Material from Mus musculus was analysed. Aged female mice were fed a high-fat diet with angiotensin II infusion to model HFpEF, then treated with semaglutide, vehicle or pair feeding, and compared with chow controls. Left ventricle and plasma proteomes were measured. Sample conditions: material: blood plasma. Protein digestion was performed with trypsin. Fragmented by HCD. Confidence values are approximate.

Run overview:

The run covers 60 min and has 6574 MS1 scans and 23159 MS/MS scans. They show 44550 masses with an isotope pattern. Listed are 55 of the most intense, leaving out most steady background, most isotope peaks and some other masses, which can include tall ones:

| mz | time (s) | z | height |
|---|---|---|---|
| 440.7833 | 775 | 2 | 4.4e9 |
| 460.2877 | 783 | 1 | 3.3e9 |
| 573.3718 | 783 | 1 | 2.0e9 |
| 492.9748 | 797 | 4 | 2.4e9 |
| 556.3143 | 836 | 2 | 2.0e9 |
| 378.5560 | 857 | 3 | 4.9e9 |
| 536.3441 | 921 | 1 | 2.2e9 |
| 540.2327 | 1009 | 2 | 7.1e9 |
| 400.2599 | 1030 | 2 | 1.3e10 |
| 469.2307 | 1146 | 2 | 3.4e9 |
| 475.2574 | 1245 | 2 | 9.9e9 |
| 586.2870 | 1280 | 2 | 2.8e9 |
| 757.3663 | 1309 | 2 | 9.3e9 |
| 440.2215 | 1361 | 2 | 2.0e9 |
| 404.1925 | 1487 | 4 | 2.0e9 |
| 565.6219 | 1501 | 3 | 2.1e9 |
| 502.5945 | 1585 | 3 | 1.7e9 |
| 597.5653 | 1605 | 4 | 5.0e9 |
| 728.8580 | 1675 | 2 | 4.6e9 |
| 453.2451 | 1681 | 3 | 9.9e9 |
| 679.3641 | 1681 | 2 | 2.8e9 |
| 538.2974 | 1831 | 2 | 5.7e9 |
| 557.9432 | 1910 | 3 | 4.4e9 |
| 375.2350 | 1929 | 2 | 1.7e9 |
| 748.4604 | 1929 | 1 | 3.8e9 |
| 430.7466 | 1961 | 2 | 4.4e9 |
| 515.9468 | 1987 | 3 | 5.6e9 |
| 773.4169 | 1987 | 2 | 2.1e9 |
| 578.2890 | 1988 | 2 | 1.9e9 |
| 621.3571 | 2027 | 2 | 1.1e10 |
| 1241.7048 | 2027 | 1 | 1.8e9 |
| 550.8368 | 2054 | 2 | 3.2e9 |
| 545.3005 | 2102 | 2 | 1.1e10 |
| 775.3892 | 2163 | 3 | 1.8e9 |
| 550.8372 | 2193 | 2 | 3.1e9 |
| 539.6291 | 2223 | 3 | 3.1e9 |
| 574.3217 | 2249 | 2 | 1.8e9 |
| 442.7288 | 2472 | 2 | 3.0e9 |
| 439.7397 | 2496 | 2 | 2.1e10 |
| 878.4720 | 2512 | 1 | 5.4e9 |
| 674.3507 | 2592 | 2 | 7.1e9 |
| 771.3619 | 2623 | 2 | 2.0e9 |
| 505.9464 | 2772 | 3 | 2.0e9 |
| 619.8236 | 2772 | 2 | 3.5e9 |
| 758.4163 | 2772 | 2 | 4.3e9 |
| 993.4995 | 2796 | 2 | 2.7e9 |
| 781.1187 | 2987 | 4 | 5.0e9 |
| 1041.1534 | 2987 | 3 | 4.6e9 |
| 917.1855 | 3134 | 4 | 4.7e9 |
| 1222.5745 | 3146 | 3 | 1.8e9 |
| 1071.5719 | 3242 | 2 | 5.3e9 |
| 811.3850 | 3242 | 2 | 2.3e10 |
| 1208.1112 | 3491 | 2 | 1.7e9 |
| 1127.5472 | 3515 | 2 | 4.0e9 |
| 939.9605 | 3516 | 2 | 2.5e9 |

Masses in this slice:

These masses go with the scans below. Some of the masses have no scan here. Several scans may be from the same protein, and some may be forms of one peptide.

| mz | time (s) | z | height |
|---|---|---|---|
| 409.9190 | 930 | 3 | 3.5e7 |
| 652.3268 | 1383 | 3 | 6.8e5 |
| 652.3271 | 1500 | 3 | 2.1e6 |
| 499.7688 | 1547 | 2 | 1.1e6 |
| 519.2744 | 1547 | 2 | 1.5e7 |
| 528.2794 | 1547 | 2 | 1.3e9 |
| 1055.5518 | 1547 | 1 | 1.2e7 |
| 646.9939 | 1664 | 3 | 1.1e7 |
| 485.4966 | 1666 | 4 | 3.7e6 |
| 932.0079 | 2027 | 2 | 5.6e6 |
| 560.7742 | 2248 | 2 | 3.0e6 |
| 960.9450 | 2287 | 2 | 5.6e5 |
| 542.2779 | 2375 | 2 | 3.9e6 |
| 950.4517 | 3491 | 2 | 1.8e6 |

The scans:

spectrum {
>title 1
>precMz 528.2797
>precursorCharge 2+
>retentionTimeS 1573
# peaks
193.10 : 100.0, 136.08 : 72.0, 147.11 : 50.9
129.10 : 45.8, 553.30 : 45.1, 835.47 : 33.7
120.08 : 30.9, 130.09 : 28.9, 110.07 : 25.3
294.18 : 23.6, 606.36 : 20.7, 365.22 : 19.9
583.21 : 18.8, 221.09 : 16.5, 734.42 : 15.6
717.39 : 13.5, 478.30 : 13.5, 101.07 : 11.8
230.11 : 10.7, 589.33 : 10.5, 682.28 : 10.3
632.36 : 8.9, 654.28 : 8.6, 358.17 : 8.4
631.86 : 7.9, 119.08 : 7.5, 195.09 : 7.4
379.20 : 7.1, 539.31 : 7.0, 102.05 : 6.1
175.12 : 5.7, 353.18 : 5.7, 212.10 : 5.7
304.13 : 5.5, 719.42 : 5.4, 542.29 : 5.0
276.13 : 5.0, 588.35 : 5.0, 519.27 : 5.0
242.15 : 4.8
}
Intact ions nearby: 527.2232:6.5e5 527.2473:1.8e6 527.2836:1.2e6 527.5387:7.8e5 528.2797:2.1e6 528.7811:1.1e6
Putative IDs:
#1 GYTQQLAFK, 99%
Protein: Complement C3 (C3, P01027)
Peak labels:
- immonium Q, 101.07
- immonium F, 120.08
- y1-H2O, 129.10
- y1-NH3, 130.09
- immonium Y, 136.08
- y1, 147.11
- a2, 193.10
- internal TQ-H2O, 212.10
- b2, 221.09
- internal TQ, 230.11
- internal QL, 242.15
- y2, 294.18
- b3-H2O, 304.13
- internal TQQ, 358.17
- y3, 365.22
- y4, 478.30
- parent-H2O²⁺, 519.27
- y5-NH3, 589.33
- y5, 606.36
- y6-NH3, 717.39
- y6, 734.42
- y7, 835.47

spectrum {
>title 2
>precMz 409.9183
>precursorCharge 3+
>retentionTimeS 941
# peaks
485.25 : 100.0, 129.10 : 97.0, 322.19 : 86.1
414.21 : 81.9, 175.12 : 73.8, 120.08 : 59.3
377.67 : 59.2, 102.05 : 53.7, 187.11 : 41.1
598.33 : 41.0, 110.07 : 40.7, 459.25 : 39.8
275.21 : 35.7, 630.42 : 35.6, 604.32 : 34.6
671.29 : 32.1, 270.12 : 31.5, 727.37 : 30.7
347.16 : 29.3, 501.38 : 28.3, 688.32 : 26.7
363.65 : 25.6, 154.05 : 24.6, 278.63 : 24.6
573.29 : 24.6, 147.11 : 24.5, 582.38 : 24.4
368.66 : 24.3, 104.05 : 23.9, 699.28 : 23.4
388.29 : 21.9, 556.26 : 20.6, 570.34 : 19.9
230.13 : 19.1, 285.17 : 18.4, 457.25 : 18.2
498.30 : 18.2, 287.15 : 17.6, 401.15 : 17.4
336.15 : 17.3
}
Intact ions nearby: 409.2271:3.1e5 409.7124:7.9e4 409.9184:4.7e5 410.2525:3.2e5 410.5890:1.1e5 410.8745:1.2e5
Putative IDs:
#1 RQEALELIKK, 99%
Protein: Complement C3 (C3, P01027)
Peak labels:
- immonium E, 102.05
- y1-H2O, 129.10
- y1, 147.11
- y2, 275.21
- b2, 285.17
- y3, 388.29
- b3, 414.21
- a4, 457.25
- b4, 485.25
- y4, 501.38
- a5, 570.34
- b5, 598.33
- y5, 630.42
- b6, 727.37

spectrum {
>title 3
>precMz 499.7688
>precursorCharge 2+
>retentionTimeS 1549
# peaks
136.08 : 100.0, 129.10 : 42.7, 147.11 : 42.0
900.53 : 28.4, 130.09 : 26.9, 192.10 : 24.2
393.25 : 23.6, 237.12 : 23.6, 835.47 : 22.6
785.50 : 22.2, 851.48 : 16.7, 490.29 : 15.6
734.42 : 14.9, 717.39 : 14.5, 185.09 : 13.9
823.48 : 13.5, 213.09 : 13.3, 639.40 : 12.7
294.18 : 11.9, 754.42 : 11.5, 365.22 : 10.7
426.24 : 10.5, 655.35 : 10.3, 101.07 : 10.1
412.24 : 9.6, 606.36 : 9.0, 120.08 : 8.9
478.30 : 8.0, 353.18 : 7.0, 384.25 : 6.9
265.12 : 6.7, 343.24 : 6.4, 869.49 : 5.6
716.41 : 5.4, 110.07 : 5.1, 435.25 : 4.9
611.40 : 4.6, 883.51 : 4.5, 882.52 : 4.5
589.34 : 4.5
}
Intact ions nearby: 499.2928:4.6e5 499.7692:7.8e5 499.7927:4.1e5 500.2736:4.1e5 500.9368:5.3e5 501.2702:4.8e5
Relative to scan 1, the neutral mass is about 57.02 Da lighter. The two peak together, so the shorter may have broken off the longer in the ion source. Recurring here: scan 1's y1, y2, y3, y4, y5, y6 and y7.
Putative IDs:
#1 YTQQLAFK, 99%
Protein: Complement C3 (C3, P01027)
Peak labels:
- immonium Q, 101.07
- immonium F, 120.08
- y1-H2O, 129.10
- y1-NH3, 130.09
- immonium Y, 136.08
- y1, 147.11
- a2, 237.12
- b2, 265.12
- y2, 294.18
- y3, 365.22
- y4, 478.30
- y5-NH3, 589.34
- y5, 606.36
- y6-NH3, 717.39
- y6, 734.42
- y7, 835.47

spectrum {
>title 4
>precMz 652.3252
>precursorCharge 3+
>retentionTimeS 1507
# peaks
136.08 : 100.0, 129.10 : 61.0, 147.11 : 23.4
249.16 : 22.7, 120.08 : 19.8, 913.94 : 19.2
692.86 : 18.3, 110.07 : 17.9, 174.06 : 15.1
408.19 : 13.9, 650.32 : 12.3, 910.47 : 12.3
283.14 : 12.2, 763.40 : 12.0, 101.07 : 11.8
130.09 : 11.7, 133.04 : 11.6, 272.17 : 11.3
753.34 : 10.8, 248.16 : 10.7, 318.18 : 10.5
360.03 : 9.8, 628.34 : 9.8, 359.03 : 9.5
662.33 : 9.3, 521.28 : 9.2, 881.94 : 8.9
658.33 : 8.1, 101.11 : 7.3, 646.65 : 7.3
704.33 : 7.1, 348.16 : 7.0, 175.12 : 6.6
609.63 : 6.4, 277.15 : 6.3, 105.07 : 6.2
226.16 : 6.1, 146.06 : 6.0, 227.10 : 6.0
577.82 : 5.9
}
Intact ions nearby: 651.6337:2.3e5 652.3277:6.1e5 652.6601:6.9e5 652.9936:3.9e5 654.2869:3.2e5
Putative IDs:
#1 KPEEAKNTM[Oxidation]FLEIC[Carbamidomethyl]TK, 99%
Protein: Complement C3 (C3, P01027)
Peak labels:
- a1, 101.11
- b2-NH3²⁺, 105.07
- immonium F, 120.08
- y1-H2O, 129.10
- y1-NH3, 130.09
- immonium C(cam), 133.04
- y1, 147.11
- b2, 226.16
- y2, 248.16
- y3, 408.19
- y4, 521.28
- y15³⁺, 609.63
- parent-NH3³⁺, 646.65
- y5, 650.32
- y6, 763.40
- y15-CH4SO²⁺, 881.94
- y7, 910.47
- y15²⁺, 913.94

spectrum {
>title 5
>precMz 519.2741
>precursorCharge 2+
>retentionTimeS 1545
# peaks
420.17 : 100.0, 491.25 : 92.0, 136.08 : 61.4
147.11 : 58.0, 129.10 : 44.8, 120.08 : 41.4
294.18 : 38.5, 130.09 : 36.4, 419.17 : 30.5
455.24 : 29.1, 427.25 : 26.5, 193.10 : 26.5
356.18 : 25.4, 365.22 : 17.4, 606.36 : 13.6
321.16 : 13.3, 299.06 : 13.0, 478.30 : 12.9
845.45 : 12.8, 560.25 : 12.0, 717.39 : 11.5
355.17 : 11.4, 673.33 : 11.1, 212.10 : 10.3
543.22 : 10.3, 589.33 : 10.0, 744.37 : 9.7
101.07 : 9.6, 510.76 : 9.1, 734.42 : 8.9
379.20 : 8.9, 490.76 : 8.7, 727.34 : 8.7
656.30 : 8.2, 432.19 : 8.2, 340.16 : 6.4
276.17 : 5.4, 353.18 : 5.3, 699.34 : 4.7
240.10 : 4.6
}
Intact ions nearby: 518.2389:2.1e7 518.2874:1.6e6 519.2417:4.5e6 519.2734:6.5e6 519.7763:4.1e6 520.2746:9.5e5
Relative to scan 1, this peptide measures about 18.01 Da lighter. The peaks in common include that scan's y1, y2, y3, y4, y5 and y6.
Putative IDs:
#1 GYT[Dehydrated]QQLAFK, 85%
Protein: Complement C3 (C3, P01027)
Peak labels:
- immonium Q, 101.07
- immonium F, 120.08
- y1-H2O, 129.10
- y1-NH3, 130.09
- immonium Y, 136.08
- y1, 147.11
- a2, 193.10
- internal T[Dehydrated]Q, 212.10
- y2-H2O, 276.17
- y2, 294.18
- internal T[Dehydrated]QQ, 340.16
- y3, 365.22
- b4, 432.19
- y4, 478.30
- y8²⁺, 490.76
- parent-NH3²⁺, 510.76
- b5-NH3, 543.22
- b5, 560.25
- y5-NH3, 589.33
- y5, 606.36
- b6-NH3, 656.30
- b6, 673.33
- y6-NH3, 717.39
- b7-NH3, 727.34
- y6, 734.42
- b7, 744.37

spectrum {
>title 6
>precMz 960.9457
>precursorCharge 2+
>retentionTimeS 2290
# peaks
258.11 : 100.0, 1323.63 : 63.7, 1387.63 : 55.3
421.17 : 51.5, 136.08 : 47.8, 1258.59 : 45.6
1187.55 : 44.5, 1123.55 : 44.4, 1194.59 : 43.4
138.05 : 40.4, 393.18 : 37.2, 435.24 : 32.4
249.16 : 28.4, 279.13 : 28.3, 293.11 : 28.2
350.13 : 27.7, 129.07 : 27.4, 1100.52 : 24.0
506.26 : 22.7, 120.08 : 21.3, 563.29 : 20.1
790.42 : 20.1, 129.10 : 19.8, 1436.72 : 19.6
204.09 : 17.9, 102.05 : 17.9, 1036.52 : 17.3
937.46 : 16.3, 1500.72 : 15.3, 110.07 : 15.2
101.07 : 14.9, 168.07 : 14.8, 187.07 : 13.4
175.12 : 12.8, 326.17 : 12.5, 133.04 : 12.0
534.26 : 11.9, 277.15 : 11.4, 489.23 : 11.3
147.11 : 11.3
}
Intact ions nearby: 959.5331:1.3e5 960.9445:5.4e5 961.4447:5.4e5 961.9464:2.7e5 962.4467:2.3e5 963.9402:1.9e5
Putative IDs:
#1 AGEYIEASYM[Oxidation]NLQRPY, 99%
Protein: Complement C3 (C3, P01027)
Peak labels:
- a2, 101.07
- immonium E, 102.05
- b2, 129.07
- immonium Y, 136.08
- internal GE, 187.07
- internal YI-CO, 249.16
- b3, 258.11
- internal YI, 277.15
- y2, 279.13
- internal EY, 293.11
- internal GEY, 350.13
- a4, 393.18
- b4, 421.17
- y3, 435.24
- a5, 506.26
- b5, 534.26
- y4, 563.29
- y6, 790.42
- y7, 937.46
- y8-CH4SO, 1036.52
- y8, 1100.52
- y9-CH4SO, 1123.55
- y9, 1187.55
- y10-CH4SO, 1194.59
- y10, 1258.59
- y11-CH4SO, 1323.63
- y11, 1387.63
- y12-CH4SO, 1436.72
- y12, 1500.72

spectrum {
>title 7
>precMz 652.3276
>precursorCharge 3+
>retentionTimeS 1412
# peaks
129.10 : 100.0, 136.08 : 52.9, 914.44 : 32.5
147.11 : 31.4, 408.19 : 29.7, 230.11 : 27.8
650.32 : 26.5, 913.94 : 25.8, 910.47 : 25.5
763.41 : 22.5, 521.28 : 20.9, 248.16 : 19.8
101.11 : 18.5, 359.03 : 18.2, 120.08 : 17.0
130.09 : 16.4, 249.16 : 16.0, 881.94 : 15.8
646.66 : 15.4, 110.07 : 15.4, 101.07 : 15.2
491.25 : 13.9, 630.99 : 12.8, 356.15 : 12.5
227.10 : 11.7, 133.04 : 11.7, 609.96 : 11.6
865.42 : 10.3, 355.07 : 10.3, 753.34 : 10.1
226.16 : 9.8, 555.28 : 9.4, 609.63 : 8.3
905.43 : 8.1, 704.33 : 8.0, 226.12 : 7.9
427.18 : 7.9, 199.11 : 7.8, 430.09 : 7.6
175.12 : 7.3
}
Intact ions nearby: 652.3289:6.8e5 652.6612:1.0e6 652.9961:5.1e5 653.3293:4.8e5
The same precursor as scan 4, but 2 min earlier. The peaks in common include scan 4's y2, y3, y4, y5, y6, y7, y15²⁺ and y15³⁺.
Putative IDs:
#1 KPEEAKNTM[Oxidation]FLEIC[Carbamidomethyl]TK, 99%
Protein: Complement C3 (C3, P01027)
Peak labels:
- a1, 101.11
- immonium F, 120.08
- y1-H2O, 129.10
- y1-NH3, 130.09
- immonium C(cam), 133.04
- y1, 147.11
- internal PE-CO, 199.11
- b2, 226.16
- internal PE, 227.10
- y2, 248.16
- internal PEE, 356.15
- y3, 408.19
- internal PEEA, 427.18
- y4, 521.28
- b5, 555.28
- y15³⁺, 609.63
- y15³⁺ M+1, 609.96
- parent-CH4SO³⁺, 630.99
- parent-NH3³⁺, 646.66
- y5, 650.32
- y6, 763.41
- y14²⁺, 865.42
- y15-CH4SO²⁺, 881.94
- y15-NH3²⁺, 905.43
- y7, 910.47
- y15²⁺, 913.94
- y15²⁺ M+1, 914.44

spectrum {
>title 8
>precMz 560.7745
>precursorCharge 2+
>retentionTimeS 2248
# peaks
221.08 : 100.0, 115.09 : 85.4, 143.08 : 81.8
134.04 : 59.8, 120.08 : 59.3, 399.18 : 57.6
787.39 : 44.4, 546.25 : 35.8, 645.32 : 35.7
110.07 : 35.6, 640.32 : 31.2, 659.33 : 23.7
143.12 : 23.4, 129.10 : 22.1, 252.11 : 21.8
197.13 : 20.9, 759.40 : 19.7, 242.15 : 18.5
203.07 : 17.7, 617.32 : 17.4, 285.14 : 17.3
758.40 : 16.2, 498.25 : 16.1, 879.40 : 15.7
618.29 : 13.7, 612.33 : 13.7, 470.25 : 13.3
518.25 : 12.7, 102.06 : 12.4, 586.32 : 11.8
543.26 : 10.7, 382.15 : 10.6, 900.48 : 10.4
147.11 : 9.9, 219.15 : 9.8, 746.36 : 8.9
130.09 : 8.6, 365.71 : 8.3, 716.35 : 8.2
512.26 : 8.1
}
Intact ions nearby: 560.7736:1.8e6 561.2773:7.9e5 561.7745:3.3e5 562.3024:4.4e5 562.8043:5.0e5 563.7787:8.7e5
Putative IDs:
#1 AAVFNHFISD, 99%
Protein: Complement C3 (C3, P01027)
Peak labels:
- immonium H, 110.07
- a2, 115.09
- immonium F, 120.08
- y1, 134.04
- b2, 143.08
- y2-H2O, 203.07
- y2, 221.08
- b3, 242.15
- internal NH, 252.11
- internal HF, 285.14
- internal FNH, 399.18
- internal VFNH, 498.25
- internal NHFI, 512.26
- internal FNHF, 546.25
- a6, 612.33
- y5, 618.29
- b6, 640.32
- a7, 759.40
- b7, 787.39
- y7, 879.40
- b8, 900.48

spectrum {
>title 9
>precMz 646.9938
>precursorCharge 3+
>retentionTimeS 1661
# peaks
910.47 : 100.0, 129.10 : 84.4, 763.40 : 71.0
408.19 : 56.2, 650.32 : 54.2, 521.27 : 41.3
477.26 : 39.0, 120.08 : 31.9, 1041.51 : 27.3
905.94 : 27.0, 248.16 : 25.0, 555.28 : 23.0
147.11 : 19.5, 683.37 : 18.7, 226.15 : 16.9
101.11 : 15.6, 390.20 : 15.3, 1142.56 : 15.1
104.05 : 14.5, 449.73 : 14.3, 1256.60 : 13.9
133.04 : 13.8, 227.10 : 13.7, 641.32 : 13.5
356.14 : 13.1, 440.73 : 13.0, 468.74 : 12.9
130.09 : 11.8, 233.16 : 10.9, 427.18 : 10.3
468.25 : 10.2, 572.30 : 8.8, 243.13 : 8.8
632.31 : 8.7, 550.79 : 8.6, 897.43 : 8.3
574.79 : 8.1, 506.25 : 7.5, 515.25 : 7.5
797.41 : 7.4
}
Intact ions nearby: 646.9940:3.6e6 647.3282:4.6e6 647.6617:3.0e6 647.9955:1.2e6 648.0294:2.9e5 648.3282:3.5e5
Against scan 4, this peptide measures about 15.99 Da lighter. The peaks in common include that scan's b2, y1, y2, y3, y4, y5, y6 and y7. Shifted by that mass, divided by the ion's charge: that scan's y15²⁺ to 905.94.
Putative IDs:
#1 KPEEAKNTMFLEIC[Carbamidomethyl]TK, 99%
Protein: Complement C3 (C3, P01027)
Peak labels:
- a1, 101.11
- immonium M, 104.05
- immonium F, 120.08
- y1-H2O, 129.10
- y1-NH3, 130.09
- immonium C(cam), 133.04
- y1, 147.11
- b2, 226.15
- internal PE, 227.10
- internal LE, 243.13
- y2, 248.16
- internal PEE, 356.14
- b7-H2O²⁺, 390.20
- y3, 408.19
- internal PEEA, 427.18
- b8-H2O²⁺, 440.73
- b8²⁺, 449.73
- b9-H2O²⁺, 506.25
- b9²⁺, 515.25
- y4, 521.27
- b5, 555.28
- y5-H2O, 632.31
- parent-NH3³⁺, 641.32
- y5, 650.32
- b6, 683.37
- y6, 763.40
- b7, 797.41
- y15-NH3²⁺, 897.43
- y15²⁺, 905.94
- y7, 910.47
- y8, 1041.51
- y9, 1142.56
- y10, 1256.60

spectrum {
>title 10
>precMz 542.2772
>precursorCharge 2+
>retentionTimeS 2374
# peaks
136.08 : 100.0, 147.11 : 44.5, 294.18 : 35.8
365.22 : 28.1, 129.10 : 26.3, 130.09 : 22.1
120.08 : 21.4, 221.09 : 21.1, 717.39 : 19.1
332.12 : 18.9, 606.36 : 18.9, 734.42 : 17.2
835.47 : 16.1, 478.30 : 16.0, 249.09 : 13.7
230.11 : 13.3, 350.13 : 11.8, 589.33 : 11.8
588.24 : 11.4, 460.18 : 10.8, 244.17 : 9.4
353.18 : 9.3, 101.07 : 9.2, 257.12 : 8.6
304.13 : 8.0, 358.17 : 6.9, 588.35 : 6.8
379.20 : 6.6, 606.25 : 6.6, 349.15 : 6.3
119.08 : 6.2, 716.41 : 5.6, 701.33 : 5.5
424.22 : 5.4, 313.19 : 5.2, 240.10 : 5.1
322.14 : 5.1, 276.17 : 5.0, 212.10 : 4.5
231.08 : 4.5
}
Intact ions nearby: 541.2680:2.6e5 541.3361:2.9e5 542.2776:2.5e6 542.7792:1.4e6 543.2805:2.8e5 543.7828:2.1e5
Against scan 1, the neutral mass is about 27.99 Da heavier. The peaks in common include that scan's y1, y2, y3, y4, y5, y6 and y7. Shifted by that mass: scan 1's b2 to 249.09.
Putative IDs:
#1 [Formyl]-GYTQQLAFK, 90%
Protein: Complement C3 (C3, P01027)
Peak labels:
- immonium Q, 101.07
- immonium F, 120.08
- y1-H2O, 129.10
- y1-NH3, 130.09
- immonium Y, 136.08
- y1, 147.11
- internal TQ-H2O, 212.10
- a2, 221.09
- internal TQ, 230.11
- b2-H2O, 231.08
- b2, 249.09
- internal QQ, 257.12
- y2-H2O, 276.17
- y2, 294.18
- internal QLA, 313.19
- a3, 322.14
- b3-H2O, 332.12
- b3, 350.13
- internal TQQ, 358.17
- y3, 365.22
- b4-H2O, 460.18
- y4, 478.30
- b5-H2O, 588.24
- y5-NH3, 589.33
- b5, 606.25
- y5, 606.36
- b6-H2O, 701.33
- y6-NH3, 717.39
- y6, 734.42
- y7, 835.47

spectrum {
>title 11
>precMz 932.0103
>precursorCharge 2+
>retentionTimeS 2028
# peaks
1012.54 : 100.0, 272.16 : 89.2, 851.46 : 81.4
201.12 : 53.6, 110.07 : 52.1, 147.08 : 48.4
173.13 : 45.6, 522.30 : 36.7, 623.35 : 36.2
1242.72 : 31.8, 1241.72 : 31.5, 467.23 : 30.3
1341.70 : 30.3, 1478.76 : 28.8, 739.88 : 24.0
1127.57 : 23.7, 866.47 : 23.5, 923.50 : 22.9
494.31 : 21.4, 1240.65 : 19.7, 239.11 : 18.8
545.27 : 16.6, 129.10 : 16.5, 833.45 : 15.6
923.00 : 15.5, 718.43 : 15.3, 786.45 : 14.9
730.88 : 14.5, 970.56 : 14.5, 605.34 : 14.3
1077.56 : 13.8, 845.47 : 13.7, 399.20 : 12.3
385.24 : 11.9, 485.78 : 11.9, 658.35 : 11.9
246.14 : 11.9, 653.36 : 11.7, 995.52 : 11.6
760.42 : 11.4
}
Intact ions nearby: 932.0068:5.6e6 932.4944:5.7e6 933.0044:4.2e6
Putative IDs:
#1 TVAIHTLDPEKLGQGGVQ, 90%
Protein: Complement C3 (C3, P01027)
Peak labels:
- immonium H, 110.07
- y1, 147.08
- a2, 173.13
- b2, 201.12
- internal HT, 239.11
- y2, 246.14
- b3, 272.16
- b4, 385.24
- internal HTLD, 467.23
- a5, 494.31
- b5, 522.30
- y6, 545.27
- b6-H2O, 605.34
- b6, 623.35
- internal PEKLGQ, 653.36
- y7, 658.35
- b7-H2O, 718.43
- y14-H2O²⁺, 730.88
- y14²⁺, 739.88
- y8, 786.45
- b8-H2O, 833.45
- b8, 851.46
- parent-H2O²⁺, 923.00
- parent-NH3²⁺, 923.50
- y10-NH3, 995.52
- y10, 1012.54
- b10, 1077.56
- y11, 1127.57
- y12, 1240.65
- y13, 1341.70
- y14, 1478.76

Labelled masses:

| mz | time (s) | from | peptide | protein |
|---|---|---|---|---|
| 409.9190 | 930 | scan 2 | RQEALELIKK | C3 |
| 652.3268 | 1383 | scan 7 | KPEEAKNTM[Oxidation]FLEIC[Carbamidomethyl]TK | C3 |
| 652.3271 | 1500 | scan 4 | KPEEAKNTM[Oxidation]FLEIC[Carbamidomethyl]TK | C3 |
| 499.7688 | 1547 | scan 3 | YTQQLAFK | C3 |
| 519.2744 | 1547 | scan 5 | GYT[Dehydrated]QQLAFK | C3 |
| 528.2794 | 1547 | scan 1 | GYTQQLAFK | C3 |
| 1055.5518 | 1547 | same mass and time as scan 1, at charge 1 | GYTQQLAFK | C3 |
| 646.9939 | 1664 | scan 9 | KPEEAKNTMFLEIC[Carbamidomethyl]TK | C3 |
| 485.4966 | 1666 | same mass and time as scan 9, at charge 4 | KPEEAKNTMFLEIC[Carbamidomethyl]TK | C3 |
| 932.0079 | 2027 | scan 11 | TVAIHTLDPEKLGQGGVQ | C3 |
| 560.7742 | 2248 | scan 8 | AAVFNHFISD | C3 |
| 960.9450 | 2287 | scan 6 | AGEYIEASYM[Oxidation]NLQRPY | C3 |
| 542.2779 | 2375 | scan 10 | [Formyl]-GYTQQLAFK | C3 |
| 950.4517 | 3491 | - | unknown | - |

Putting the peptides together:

- Scans 1, 2, 3, 4, 5, 6, 7, 8, 9, 10 and 11: 7 peptides of Complement C3 (C3, P01027). These scans cover residues 914-923, 941-958, 1042-1060, 1172-1187 and 1376-1391 of its 1663 residues.